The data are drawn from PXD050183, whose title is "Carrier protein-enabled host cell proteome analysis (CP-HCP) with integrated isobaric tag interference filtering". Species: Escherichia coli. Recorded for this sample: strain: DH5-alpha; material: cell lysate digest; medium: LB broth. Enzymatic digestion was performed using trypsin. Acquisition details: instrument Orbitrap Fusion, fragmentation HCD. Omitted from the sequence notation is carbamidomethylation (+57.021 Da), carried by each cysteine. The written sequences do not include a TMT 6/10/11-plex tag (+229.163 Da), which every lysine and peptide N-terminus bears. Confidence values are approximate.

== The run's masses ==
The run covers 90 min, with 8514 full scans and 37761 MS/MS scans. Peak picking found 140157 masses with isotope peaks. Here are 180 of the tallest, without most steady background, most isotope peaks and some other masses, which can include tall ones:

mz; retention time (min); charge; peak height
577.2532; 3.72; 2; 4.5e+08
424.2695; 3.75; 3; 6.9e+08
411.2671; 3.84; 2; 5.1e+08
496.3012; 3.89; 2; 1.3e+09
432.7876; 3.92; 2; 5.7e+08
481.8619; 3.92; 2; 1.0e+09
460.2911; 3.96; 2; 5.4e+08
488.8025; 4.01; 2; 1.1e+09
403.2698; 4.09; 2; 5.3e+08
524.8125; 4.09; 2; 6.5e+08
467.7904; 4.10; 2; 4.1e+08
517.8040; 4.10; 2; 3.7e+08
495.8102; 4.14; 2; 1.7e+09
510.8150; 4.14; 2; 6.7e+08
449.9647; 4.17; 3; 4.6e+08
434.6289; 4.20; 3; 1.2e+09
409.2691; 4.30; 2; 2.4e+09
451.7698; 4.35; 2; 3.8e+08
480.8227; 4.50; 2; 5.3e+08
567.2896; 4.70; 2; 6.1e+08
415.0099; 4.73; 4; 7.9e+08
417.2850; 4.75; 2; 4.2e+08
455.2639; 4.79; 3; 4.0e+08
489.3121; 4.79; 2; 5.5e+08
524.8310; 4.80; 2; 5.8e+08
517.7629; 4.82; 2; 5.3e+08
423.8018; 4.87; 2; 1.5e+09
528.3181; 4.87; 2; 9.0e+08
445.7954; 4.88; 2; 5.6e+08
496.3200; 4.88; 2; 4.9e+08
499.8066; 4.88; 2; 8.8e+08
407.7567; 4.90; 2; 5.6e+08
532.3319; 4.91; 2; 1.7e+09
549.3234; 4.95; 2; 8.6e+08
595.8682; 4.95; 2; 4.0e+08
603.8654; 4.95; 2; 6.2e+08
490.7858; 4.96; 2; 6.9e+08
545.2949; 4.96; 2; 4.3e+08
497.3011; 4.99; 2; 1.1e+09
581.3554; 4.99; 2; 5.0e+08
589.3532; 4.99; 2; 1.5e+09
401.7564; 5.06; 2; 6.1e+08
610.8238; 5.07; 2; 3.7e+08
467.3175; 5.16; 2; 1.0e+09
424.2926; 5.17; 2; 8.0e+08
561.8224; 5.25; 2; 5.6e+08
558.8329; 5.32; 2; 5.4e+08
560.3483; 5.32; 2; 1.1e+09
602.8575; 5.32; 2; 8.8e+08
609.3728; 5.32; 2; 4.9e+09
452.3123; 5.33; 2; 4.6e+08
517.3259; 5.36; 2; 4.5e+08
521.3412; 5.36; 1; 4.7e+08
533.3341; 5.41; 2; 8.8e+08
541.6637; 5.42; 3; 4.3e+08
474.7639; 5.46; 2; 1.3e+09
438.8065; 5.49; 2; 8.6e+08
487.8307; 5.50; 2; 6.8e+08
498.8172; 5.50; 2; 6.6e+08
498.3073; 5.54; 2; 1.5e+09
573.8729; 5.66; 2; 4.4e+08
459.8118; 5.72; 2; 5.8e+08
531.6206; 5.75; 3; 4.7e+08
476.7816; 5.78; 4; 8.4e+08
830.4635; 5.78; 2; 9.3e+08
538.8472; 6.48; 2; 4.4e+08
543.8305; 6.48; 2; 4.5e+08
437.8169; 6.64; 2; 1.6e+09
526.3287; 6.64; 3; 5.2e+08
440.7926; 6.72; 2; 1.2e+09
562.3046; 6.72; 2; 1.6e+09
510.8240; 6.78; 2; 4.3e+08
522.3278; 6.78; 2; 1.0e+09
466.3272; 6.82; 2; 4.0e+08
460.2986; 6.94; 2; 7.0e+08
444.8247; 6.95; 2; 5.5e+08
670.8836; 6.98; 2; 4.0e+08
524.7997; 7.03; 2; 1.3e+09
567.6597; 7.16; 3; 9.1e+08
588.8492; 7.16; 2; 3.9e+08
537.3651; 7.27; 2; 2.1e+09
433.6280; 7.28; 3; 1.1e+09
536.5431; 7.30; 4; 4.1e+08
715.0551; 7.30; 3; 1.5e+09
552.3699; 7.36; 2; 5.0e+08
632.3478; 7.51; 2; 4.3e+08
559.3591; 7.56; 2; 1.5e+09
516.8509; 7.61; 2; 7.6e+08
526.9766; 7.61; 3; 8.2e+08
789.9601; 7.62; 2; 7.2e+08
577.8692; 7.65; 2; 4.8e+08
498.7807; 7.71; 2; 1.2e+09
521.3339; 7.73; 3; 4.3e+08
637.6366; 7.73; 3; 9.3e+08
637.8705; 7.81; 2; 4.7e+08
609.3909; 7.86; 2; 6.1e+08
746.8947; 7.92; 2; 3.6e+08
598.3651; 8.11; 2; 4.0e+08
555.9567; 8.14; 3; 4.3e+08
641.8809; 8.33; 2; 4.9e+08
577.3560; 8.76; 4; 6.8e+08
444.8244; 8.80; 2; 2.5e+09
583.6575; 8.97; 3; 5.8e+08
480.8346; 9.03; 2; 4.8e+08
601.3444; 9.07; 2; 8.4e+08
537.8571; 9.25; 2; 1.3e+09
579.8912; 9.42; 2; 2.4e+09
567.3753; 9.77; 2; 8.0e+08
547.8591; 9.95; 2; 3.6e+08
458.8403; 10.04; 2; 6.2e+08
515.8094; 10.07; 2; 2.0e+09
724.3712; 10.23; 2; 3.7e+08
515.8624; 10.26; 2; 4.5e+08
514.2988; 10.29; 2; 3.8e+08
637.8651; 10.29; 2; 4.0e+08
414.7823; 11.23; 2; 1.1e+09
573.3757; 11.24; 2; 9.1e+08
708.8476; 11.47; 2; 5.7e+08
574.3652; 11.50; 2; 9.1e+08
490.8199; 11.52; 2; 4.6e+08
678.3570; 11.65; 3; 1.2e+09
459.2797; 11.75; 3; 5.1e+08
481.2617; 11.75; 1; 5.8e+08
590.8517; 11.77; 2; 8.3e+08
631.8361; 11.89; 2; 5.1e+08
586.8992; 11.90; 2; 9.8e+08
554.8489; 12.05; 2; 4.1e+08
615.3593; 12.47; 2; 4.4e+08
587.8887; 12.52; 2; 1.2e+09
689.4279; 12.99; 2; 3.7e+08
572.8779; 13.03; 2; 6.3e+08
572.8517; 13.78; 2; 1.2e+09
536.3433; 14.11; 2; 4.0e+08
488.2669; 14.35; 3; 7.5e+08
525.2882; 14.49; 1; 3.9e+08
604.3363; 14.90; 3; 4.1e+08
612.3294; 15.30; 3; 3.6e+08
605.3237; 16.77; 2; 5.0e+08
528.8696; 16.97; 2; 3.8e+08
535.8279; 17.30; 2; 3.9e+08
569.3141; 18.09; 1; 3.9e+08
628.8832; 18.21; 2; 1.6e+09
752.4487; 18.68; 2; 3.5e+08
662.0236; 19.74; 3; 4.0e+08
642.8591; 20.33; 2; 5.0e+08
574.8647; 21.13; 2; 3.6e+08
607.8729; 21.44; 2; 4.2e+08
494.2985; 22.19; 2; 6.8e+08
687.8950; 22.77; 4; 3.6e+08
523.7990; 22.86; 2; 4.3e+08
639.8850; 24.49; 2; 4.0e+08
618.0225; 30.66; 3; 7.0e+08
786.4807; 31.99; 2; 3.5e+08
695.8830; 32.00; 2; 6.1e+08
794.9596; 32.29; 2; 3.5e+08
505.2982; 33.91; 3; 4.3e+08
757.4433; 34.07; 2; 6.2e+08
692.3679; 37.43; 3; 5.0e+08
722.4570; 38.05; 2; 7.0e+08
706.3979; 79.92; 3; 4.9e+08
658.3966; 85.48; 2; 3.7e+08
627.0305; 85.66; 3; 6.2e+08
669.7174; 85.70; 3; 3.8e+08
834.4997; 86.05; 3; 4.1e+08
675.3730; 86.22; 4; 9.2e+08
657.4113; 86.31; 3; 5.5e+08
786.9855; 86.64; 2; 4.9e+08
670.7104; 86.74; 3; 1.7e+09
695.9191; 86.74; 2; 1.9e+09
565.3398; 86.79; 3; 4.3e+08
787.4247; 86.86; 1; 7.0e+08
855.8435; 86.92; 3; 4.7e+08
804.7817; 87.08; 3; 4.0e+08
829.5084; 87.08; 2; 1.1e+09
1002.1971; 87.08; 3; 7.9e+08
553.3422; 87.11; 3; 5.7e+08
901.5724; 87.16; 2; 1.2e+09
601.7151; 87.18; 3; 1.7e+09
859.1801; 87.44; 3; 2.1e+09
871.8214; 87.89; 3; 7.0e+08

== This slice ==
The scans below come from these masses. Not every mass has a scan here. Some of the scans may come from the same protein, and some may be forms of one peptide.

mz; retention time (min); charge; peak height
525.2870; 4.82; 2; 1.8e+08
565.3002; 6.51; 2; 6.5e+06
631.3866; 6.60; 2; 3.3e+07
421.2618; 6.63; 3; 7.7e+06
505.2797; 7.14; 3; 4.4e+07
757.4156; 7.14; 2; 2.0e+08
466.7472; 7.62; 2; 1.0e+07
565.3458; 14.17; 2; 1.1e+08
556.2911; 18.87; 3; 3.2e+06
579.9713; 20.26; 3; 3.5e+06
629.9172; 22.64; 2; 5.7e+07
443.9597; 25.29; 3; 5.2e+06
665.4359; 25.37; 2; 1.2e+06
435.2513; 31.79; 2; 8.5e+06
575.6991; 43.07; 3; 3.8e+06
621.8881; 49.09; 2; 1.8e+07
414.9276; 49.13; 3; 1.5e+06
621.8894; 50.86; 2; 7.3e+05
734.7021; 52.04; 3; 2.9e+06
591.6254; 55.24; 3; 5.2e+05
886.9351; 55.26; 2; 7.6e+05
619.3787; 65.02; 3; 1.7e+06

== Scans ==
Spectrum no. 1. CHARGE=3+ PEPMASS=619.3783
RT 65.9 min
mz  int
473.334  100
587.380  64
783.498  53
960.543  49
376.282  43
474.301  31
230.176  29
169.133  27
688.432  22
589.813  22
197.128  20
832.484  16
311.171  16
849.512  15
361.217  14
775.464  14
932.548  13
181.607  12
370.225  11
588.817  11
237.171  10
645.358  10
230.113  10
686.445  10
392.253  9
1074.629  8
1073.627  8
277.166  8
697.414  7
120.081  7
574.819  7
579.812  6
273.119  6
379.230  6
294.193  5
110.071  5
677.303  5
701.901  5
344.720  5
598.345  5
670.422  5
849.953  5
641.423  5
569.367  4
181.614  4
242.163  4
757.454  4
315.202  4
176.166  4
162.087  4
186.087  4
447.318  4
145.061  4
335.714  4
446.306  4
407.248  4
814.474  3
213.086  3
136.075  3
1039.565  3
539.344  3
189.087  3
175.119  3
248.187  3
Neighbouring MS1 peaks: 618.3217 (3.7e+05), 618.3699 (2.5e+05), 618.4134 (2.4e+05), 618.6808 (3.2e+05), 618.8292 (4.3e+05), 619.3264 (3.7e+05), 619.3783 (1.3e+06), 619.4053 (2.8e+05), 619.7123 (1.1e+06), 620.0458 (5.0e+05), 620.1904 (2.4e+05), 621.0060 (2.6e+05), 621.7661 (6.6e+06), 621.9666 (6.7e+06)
Proposed peptide: MIITSGQIPVNPK (0.99)
Fragment assignments: 376.282 y1 | 473.334 y2 | 237.171 y2++ | 294.193 y3++ | 686.445 y4 | 783.498 y5 | 392.253 y5++ | 361.217 b1 | 474.301 b2 | 587.380 b3 | 688.432 b4 | 775.464 b5 | 832.484 b6 | 960.543 b7 | 1073.627 b8 | 569.367 b3-H2O | 670.422 b4-H2O | 757.454 b5-H2O | 814.474 b6-H2O | 446.306 a2 | 932.548 a7 | 145.061 SG internal | 169.133 PV-CO internal | 186.087 GQ internal | 189.087 TS internal | 197.128 PV internal | 273.119 SGQ internal | 311.171 PVN internal | 1074.629 b8 iso1

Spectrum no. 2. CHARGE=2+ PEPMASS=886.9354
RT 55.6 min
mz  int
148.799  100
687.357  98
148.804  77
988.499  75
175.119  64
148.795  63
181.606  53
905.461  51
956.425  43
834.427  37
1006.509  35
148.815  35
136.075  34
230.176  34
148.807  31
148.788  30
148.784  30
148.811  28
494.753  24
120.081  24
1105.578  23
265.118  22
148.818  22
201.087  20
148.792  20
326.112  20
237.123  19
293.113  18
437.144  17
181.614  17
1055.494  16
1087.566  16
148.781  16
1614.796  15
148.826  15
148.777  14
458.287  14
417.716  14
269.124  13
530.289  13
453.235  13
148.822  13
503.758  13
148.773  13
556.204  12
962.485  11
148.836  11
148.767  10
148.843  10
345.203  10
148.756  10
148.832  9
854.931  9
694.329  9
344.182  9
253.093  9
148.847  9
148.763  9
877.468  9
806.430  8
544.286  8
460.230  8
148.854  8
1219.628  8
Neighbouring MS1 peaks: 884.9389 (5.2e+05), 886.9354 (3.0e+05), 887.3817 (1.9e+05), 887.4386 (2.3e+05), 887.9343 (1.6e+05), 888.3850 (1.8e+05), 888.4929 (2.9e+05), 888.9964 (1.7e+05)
Proposed peptide: DLNDFATVNATYEA (0.99)
Fragment assignments: 345.203 b1 | 458.287 b2 | 687.357 b4 | 834.427 b5 | 905.461 b6 | 1006.509 b7 | 1105.578 b8 | 1219.628 b9 | 201.087 y2-H2O | 988.499 b7-H2O | 1087.566 b8-H2O | 806.430 a5 | 877.468 a6 | 120.081 imm F | 136.075 imm Y

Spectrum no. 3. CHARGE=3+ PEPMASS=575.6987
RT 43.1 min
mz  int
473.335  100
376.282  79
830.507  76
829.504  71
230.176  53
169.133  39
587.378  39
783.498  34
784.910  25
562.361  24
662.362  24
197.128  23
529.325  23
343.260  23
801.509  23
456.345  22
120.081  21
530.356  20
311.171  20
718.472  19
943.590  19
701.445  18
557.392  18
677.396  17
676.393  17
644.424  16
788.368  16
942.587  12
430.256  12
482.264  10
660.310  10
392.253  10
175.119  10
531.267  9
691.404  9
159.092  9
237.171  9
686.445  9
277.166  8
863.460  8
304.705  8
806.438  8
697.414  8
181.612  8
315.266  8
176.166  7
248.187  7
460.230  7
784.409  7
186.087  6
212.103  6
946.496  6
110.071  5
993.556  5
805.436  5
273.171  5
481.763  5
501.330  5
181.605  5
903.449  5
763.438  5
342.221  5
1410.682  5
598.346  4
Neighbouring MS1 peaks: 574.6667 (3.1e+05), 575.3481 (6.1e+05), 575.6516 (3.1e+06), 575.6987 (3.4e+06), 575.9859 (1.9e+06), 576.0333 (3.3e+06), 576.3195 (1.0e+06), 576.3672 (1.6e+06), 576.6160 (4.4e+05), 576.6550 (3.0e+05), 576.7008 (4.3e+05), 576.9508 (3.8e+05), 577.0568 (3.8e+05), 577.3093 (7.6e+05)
Relative to scan 1, the neutral mass is about 131.04 Da lighter. Recurring here: that scan's y1, y2, y2++, y4, y5 and y5++. Moved by the same mass: scan 1's b2 to 343.260 (b1 here), b3 to 456.345 (b2 here), b4 to 557.392 (b3 here), b5 to 644.424 (b4 here), b6 to 701.445 (b5 here).
Proposed peptide: IITSGQIPVNPK (0.99)
Fragment assignments: 376.282 y1 | 473.335 y2 | 237.171 y2++ | 587.378 y3 | 686.445 y4 | 783.498 y5 | 392.253 y5++ | 343.260 b1 | 456.345 b2 | 557.392 b3 | 644.424 b4 | 701.445 b5 | 829.504 b6 | 942.587 b7 | 315.266 a1 | 801.509 a6 | 169.133 PV-CO internal | 186.087 GQ internal | 197.128 PV internal

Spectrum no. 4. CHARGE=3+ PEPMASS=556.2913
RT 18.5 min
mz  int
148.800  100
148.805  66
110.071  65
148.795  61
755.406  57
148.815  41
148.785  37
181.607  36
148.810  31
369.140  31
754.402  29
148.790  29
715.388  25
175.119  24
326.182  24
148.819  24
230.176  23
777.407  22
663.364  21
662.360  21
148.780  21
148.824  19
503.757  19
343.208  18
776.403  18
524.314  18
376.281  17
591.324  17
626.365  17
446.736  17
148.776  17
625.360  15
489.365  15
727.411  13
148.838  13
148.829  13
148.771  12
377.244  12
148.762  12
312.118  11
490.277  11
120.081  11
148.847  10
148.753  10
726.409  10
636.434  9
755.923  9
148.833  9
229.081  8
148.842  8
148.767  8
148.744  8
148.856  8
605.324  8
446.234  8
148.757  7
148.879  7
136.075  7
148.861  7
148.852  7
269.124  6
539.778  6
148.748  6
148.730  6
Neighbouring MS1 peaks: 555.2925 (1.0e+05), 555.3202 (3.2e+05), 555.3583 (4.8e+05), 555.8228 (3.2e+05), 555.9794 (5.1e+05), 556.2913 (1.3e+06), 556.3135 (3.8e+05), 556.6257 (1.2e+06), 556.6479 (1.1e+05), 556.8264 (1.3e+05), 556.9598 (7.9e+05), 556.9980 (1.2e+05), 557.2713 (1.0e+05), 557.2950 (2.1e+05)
Proposed peptide: FFTEHNATFPAR (0.99)
Fragment assignments: 175.119 y1 | 343.208 y3 | 490.277 y4 | 591.324 y5 | 662.360 y6 | 776.403 y7 | 377.244 b1 | 524.314 b2 | 625.360 b3 | 754.402 b4 | 446.234 b5++ | 326.182 y3-NH3 | 110.071 imm H | 120.081 imm F

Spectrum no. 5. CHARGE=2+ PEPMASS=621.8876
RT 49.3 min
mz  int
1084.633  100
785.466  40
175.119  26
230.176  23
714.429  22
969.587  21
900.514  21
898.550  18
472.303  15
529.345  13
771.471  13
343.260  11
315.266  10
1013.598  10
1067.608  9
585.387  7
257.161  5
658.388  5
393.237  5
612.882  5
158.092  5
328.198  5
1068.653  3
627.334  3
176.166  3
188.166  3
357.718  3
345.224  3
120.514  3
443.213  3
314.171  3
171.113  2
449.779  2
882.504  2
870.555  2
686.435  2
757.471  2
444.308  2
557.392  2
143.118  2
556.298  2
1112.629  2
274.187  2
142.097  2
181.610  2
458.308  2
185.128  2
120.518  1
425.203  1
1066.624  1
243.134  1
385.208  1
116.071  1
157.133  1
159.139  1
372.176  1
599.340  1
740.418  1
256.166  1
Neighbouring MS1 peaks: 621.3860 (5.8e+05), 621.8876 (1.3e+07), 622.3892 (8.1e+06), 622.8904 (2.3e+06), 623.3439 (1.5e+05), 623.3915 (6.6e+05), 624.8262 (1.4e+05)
Proposed peptide: IEIEAIAVR (0.95)
Fragment assignments: 175.119 y1 | 274.187 y2 | 345.224 y3 | 458.308 y4 | 529.345 y5 | 658.388 y6 | 771.471 y7 | 900.514 y8 | 343.260 b1 | 472.303 b2 | 585.387 b3 | 714.429 b4 | 785.466 b5 | 898.550 b6 | 969.587 b7 | 1068.653 b8 | 158.092 y1-NH3 | 257.161 y2-NH3 | 328.198 y3-NH3 | 882.504 y8-H2O | 315.266 a1 | 444.308 a2 | 557.392 a3 | 757.471 a5 | 870.555 a6 | 612.882 precursor-H2O++ | 143.118 AV-CO internal | 157.133 AI-CO internal | 171.113 AV internal | 185.128 AI internal | 243.134 EI internal | 256.166 AIA internal | 314.171 IEA internal | 372.176 EIE internal | 385.208 EAIA internal | 443.213 EIEA internal

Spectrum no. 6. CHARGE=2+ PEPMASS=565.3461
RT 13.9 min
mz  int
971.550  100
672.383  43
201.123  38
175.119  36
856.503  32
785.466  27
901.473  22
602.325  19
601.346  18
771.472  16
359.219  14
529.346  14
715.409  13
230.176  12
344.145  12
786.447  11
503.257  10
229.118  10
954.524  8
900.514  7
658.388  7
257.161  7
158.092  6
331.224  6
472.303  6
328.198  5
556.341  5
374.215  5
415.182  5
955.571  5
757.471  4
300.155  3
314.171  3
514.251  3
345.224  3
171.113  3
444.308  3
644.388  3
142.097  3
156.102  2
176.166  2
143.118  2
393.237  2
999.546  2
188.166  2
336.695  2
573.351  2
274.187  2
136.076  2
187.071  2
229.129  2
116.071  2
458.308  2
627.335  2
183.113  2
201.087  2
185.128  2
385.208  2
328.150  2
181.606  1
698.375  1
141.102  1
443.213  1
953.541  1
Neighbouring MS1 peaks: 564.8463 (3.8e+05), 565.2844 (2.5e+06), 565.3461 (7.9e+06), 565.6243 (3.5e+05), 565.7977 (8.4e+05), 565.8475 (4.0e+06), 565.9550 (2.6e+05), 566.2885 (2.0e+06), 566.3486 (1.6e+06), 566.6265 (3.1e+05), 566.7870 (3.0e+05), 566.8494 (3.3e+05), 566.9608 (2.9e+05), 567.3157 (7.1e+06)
Against scan 5, the neutral mass is about 113.08 Da lighter. Recurring here: that scan's y1, y2, y3, y4, y5, y6 and y7. Moved by the same mass: that scan's b2 to 359.219 (b1 here), b3 to 472.303 (b2 here), b4 to 601.346 (b3 here), b5 to 672.383 (b4 here), b6 to 785.466 (b5 here).
Proposed peptide: EIEAIAVR (0.99)
Fragment assignments: 175.119 y1 | 274.187 y2 | 345.224 y3 | 458.308 y4 | 529.346 y5 | 658.388 y6 | 771.472 y7 | 359.219 b1 | 472.303 b2 | 601.346 b3 | 672.383 b4 | 785.466 b5 | 856.503 b6 | 955.571 b7 | 158.092 y1-NH3 | 257.161 y2-NH3 | 328.198 y3-NH3 | 331.224 a1 | 444.308 a2 | 573.351 a3 | 644.388 a4 | 757.471 a5 | 556.341 precursor-H2O++ | 143.118 AV-CO internal | 171.113 AV internal | 185.128 AI internal | 201.087 EA internal | 314.171 IEA internal | 385.208 EAIA internal

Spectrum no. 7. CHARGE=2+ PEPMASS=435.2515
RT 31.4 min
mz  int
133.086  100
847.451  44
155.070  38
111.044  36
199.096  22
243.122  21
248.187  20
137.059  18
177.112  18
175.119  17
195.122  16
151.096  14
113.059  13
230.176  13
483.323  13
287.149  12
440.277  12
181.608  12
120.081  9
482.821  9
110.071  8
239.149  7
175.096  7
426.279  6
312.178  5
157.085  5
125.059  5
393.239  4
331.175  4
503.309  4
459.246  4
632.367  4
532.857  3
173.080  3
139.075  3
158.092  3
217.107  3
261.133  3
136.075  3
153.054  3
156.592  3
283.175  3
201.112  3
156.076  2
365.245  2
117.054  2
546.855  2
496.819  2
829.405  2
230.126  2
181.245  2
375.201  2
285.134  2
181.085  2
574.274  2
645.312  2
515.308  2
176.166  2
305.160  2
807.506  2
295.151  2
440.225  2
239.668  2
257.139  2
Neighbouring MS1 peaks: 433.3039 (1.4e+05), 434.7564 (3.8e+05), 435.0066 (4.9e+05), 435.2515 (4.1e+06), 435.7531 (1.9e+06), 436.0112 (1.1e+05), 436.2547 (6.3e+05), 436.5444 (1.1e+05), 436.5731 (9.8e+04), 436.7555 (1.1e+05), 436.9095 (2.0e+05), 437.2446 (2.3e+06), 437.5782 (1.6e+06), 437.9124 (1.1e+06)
Proposed peptide: no confident match

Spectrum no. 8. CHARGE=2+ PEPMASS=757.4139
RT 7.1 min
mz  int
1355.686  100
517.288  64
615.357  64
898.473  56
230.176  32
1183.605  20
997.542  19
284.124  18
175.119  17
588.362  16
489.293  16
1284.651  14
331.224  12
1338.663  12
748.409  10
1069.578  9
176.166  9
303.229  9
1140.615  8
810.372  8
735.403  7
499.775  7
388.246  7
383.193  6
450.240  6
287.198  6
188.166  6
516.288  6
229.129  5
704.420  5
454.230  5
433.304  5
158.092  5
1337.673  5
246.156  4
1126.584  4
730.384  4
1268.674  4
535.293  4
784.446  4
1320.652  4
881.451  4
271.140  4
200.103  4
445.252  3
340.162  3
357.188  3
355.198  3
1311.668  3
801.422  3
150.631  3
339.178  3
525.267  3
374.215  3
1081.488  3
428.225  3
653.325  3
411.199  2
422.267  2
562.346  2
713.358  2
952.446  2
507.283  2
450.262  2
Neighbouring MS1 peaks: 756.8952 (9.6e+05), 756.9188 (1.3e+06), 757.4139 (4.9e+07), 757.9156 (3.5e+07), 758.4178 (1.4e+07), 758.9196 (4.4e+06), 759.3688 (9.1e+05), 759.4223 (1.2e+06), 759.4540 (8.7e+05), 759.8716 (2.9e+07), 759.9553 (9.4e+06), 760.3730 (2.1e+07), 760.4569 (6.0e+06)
Proposed peptide: TGEVPADVAAQAR (0.99)
Fragment assignments: 175.119 y1 | 246.156 y2 | 374.215 y3 | 445.252 y4 | 516.288 y5 | 615.357 y6 | 730.384 y7 | 801.422 y8 | 898.473 y9 | 997.542 y10 | 1126.584 y11 | 1183.605 y12 | 784.446 b6 | 1069.578 b9 | 1140.615 b10 | 1268.674 b11 | 158.092 y1-NH3 | 229.129 y2-NH3 | 357.188 y3-NH3 | 428.225 y4-NH3 | 713.358 y7-NH3 | 881.451 b7-H2O | 748.409 precursor-H2O++ | 200.103 AQ internal | 271.140 AAQ internal | 284.124 PAD internal | 383.193 GEVP internal | 454.230 PADVA internal | 525.267 PADVAA internal

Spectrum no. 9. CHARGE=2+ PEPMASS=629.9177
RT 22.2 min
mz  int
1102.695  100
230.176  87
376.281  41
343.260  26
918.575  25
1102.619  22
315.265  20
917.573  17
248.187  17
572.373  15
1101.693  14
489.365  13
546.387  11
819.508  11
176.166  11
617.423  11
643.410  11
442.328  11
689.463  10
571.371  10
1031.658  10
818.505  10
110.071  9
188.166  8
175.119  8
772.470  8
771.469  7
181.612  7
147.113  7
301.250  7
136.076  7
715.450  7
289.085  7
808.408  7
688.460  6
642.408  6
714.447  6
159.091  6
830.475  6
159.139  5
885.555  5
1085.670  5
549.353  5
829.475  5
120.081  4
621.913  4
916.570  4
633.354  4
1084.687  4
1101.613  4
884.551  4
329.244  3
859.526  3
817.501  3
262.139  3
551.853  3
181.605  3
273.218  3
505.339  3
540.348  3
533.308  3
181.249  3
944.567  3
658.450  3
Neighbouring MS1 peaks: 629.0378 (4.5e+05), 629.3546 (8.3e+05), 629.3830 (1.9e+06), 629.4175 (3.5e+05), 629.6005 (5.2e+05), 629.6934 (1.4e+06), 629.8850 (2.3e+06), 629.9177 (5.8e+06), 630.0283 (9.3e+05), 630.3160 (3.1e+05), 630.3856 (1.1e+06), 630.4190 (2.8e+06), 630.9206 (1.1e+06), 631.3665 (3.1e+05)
Proposed peptide: IVEAAGLK (0.99)
Fragment assignments: 376.281 y1 | 489.365 y2 | 546.387 y3 | 617.423 y4 | 688.460 y5 | 817.501 y6 | 916.570 y7 | 343.260 b1 | 442.328 b2 | 571.371 b3 | 642.408 b4 | 315.265 a1

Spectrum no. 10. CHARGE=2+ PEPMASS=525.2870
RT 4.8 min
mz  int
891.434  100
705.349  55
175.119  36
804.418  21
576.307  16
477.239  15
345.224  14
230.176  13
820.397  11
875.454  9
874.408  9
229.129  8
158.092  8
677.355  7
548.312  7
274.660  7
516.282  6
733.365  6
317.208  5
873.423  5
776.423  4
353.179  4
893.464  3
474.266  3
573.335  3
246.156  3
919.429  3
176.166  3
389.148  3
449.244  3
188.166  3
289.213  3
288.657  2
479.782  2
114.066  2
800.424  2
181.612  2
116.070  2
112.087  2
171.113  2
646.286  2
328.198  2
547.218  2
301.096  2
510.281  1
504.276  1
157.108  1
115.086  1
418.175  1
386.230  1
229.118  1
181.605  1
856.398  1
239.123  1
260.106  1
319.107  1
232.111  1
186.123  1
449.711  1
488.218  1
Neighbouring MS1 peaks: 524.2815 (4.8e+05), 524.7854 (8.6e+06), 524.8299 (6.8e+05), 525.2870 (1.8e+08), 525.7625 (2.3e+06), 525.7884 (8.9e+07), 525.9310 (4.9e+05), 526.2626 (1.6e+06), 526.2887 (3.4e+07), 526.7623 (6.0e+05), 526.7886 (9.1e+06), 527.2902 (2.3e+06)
Proposed peptide: SCVEVAR (0.99)
Fragment assignments: 175.119 y1 | 246.156 y2 | 345.224 y3 | 474.266 y4 | 573.335 y5 | 733.365 y6 | 317.208 b1 | 477.239 b2 | 576.307 b3 | 705.349 b4 | 804.418 b5 | 875.454 b6 | 157.108 y1-H2O | 158.092 y1-NH3 | 229.129 y2-NH3 | 328.198 y3-NH3 | 449.244 a2 | 548.312 a3 | 677.355 a4 | 776.423 a5 | 516.282 precursor-H2O++ | 171.113 VA internal | 229.118 VE internal | 232.111 CV-CO internal | 260.106 CV internal | 389.148 CVE internal | 488.218 CVEV internal | 112.087 imm R-NH3

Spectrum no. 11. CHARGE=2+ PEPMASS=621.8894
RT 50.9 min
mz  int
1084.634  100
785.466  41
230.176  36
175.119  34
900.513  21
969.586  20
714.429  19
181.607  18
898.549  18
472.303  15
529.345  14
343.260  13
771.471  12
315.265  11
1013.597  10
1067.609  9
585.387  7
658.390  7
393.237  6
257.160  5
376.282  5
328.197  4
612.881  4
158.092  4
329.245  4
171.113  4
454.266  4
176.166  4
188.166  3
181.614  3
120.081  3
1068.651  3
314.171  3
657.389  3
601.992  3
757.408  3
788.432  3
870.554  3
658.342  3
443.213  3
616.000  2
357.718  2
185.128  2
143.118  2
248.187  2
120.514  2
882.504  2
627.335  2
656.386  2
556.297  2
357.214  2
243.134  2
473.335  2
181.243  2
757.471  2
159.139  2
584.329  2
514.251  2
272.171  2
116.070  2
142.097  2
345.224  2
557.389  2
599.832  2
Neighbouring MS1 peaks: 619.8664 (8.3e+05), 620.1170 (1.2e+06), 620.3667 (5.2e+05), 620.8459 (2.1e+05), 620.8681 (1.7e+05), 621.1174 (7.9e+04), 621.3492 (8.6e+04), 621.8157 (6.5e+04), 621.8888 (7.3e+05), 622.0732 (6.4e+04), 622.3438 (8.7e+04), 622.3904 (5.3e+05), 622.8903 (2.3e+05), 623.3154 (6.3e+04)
The same precursor as scan 5, but 2 min later. Shared peaks include that scan's b7, b8, y1, y3, y5, y6, y7 and y8.
Proposed peptide: IEIEAIAVR (0.95)
Fragment assignments: 175.119 y1 | 345.224 y3 | 529.345 y5 | 658.390 y6 | 771.471 y7 | 900.513 y8 | 343.260 b1 | 472.303 b2 | 585.387 b3 | 714.429 b4 | 785.466 b5 | 898.549 b6 | 969.586 b7 | 1068.651 b8 | 158.092 y1-NH3 | 257.160 y2-NH3 | 328.197 y3-NH3 | 882.504 y8-H2O | 315.265 a1 | 557.389 a3 | 757.471 a5 | 870.554 a6 | 612.881 precursor-H2O++ | 143.118 AV-CO internal | 171.113 AV internal | 185.128 AI internal | 243.134 EI internal | 314.171 IEA internal | 443.213 EIEA internal

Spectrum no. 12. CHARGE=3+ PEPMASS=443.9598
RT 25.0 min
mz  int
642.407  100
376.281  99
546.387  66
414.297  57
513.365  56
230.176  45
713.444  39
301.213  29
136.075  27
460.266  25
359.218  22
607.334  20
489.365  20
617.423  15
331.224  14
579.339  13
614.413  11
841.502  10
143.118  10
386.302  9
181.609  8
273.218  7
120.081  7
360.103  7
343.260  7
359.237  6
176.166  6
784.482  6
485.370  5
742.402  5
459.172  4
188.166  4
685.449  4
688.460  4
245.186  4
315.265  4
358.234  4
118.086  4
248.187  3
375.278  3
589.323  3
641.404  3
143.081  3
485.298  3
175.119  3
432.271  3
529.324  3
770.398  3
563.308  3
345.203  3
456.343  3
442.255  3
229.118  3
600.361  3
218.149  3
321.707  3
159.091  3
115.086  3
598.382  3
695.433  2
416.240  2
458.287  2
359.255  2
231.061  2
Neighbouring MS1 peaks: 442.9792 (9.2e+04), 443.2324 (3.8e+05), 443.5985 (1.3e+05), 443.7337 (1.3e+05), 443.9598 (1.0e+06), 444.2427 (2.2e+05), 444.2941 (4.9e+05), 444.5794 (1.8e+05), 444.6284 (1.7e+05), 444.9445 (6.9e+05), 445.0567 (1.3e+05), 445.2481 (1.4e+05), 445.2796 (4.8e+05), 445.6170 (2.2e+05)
Relative to scan 9, the neutral mass is about 71.04 Da heavier. Recurring here: scan 9's y1, y2, y3, y4 and y5. Moved by the same mass: that scan's b1 to 414.297 (b2 here), b2 to 513.365 (b3 here), b3 to 642.407 (b4 here), b4 to 713.444 (b5 here).
Proposed peptide: AIVEAAGLK (0.99)
Fragment assignments: 376.281 y1 | 489.365 y2 | 245.186 y2++ | 546.387 y3 | 617.423 y4 | 688.460 y5 | 301.213 b1 | 414.297 b2 | 513.365 b3 | 642.407 b4 | 713.444 b5 | 784.482 b6 | 841.502 b7 | 359.255 y1-NH3 | 695.433 b5-H2O | 273.218 a1 | 386.302 a2 | 485.370 a3 | 614.413 a4 | 685.449 a5 | 115.086 AA-CO internal | 143.081 AA internal

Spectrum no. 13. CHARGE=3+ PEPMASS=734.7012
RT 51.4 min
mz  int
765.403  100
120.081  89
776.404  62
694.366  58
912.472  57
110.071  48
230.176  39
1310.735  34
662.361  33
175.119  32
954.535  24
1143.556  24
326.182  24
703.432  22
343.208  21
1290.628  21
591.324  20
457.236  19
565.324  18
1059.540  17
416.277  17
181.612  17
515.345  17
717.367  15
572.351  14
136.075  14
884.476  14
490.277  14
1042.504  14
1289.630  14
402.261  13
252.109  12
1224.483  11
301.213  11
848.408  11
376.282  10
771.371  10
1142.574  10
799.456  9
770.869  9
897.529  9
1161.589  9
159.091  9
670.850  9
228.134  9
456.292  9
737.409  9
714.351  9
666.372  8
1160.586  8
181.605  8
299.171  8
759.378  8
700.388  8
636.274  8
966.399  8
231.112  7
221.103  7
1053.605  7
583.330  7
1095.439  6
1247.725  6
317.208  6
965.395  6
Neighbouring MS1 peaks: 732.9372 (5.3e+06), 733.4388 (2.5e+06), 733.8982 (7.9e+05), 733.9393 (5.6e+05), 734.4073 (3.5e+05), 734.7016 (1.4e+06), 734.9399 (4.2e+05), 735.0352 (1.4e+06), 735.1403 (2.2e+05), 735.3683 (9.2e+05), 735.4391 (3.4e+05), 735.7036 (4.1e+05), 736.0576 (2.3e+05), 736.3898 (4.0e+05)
Against scan 4, the neutral mass is about 535.23 Da heavier. Recurring here: that scan's y1, y3, y4, y5, y6 and y7. Moved by the same mass: that scan's b1 to 912.472 (b6 here), b2 to 1059.540 (b7 here), b3 to 1160.586 (b8 here), b4 to 1289.630 (b9 here).
Proposed peptide: ATYEAFFTEHNATFPAR (0.99)
Fragment assignments: 175.119 y1 | 343.208 y3 | 490.277 y4 | 591.324 y5 | 662.361 y6 | 776.404 y7 | 457.236 y8++ | 1042.504 y9 | 1143.556 y10 | 1290.628 y11 | 301.213 b1 | 402.261 b2 | 565.324 b3 | 694.366 b4 | 765.403 b5 | 912.472 b6 | 1059.540 b7 | 1160.586 b8 | 1289.630 b9 | 770.869 b11++ | 326.182 y3-NH3 | 759.378 y7-NH3 | 1142.574 b8-H2O | 848.408 b13-NH3++ | 666.372 a4 | 737.409 a5 | 884.476 a6 | 252.109 HN internal | 110.071 imm H | 120.081 imm F | 136.075 imm Y | 771.371 b11++ iso1 | 1161.589 b8 iso1

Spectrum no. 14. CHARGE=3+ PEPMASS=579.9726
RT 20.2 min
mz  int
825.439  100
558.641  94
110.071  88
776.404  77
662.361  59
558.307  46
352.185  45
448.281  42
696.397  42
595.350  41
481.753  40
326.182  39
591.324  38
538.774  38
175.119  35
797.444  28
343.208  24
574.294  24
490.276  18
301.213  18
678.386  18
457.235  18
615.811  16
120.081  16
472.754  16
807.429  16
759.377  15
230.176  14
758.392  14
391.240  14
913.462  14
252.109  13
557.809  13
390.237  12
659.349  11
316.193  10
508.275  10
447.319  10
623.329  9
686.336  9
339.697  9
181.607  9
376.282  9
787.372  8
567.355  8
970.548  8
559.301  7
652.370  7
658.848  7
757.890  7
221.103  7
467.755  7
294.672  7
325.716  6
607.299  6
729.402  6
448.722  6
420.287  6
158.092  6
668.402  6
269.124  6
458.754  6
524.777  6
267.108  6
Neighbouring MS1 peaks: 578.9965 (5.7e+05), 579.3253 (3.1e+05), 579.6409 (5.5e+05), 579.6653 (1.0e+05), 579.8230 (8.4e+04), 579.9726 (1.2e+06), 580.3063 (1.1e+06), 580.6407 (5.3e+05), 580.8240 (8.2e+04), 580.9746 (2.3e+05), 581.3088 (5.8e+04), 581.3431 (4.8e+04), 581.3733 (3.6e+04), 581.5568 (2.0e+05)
Compared with scan 4, the neutral mass is about 71.04 Da heavier. The peaks in common include scan 4's y1, y3, y4, y5, y6 and y7. Shifted by that mass, divided by the ion's charge: that scan's b1 to 448.281 (b2 here), b2 to 595.350 (b3 here), b3 to 696.397 (b4 here), b4 to 825.439 (b5 here), b5++ to 481.753 (b6++ here).
Proposed peptide: AFFTEHNATFPAR (0.99)
Fragment assignments: 175.119 y1 | 343.208 y3 | 490.276 y4 | 591.324 y5 | 662.361 y6 | 776.404 y7 | 913.462 y8 | 457.235 y8++ | 301.213 b1 | 448.281 b2 | 595.350 b3 | 696.397 b4 | 825.439 b5 | 481.753 b6++ | 538.774 b7++ | 574.294 b8++ | 158.092 y1-NH3 | 326.182 y3-NH3 | 758.392 y7-H2O | 759.377 y7-NH3 | 448.722 y8-NH3++ | 678.386 b4-H2O | 807.429 b5-H2O | 472.754 b6-H2O++ | 615.811 b9-H2O++ | 420.287 a2 | 567.355 a3 | 668.402 a4 | 797.444 a5 | 252.109 HN internal | 267.108 EH internal | 110.071 imm H | 120.081 imm F

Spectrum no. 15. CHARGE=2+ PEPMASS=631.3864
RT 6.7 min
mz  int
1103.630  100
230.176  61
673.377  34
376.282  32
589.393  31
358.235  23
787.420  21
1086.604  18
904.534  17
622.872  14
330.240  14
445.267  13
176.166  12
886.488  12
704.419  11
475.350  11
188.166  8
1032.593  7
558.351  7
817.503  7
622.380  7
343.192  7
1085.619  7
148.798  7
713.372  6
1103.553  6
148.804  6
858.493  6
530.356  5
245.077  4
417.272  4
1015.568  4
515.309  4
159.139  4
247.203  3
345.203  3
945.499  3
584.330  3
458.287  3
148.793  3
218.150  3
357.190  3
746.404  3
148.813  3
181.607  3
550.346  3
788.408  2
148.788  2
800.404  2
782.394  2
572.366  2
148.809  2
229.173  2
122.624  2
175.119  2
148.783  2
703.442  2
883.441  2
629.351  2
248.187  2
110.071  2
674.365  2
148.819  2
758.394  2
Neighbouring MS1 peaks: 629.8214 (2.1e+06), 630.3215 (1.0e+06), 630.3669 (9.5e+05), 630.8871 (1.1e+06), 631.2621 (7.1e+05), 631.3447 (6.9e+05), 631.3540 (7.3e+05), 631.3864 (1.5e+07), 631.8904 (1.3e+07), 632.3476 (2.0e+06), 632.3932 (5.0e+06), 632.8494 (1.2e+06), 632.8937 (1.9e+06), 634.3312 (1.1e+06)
Proposed peptide: QSLDNVK (0.99)
Fragment assignments: 376.282 y1 | 475.350 y2 | 589.393 y3 | 704.419 y4 | 817.503 y5 | 904.534 y6 | 358.235 b1 | 445.267 b2 | 558.351 b3 | 673.377 b4 | 787.420 b5 | 886.488 b6 | 572.366 y3-NH3 | 330.240 a1 | 417.272 a2 | 530.356 a3 | 858.493 a6 | 622.380 precursor-H2O++ | 622.872 precursor-NH3++

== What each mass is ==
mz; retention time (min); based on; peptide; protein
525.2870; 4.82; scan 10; SCVEVAR; ridA
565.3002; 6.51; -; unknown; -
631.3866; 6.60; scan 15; QSLDNVK; ridA
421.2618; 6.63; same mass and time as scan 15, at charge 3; QSLDNVK; ridA
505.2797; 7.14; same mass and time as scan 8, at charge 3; TGEVPADVAAQAR; ridA
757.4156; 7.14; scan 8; TGEVPADVAAQAR; ridA
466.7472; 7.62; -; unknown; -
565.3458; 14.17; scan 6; EIEAIAVR; ridA (or a close relative)
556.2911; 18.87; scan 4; FFTEHNATFPAR; ridA
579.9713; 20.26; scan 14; AFFTEHNATFPAR; ridA
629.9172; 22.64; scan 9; IVEAAGLK; ridA
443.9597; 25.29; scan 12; AIVEAAGLK; ridA
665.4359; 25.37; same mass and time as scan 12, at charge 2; AIVEAAGLK; ridA
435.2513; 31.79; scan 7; unknown; -
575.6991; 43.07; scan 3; IITSGQIPVNPK; ridA
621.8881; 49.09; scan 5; IEIEAIAVR; ridA (or a close relative)
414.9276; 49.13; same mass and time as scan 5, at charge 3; IEIEAIAVR; ridA (or a close relative)
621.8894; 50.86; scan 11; IEIEAIAVR; ridA (or a close relative)
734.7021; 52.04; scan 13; ATYEAFFTEHNATFPAR; ridA
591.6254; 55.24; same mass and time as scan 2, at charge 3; DLNDFATVNATYEA; ridA
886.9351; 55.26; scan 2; DLNDFATVNATYEA; ridA
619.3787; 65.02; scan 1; MIITSGQIPVNPK; ridA

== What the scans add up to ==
- Scans 1, 2, 3, 4, 5, 6, 8, 9, 10, 11, 12, 13, 14 and 15: 13 peptides of 2-iminobutanoate/2-iminopropanoate deaminase (ridA, P0AF93). These scans cover residues 26-67, 80-112 and 119-127 of its 128 residues. 2 of the peptides could also come from a close relative.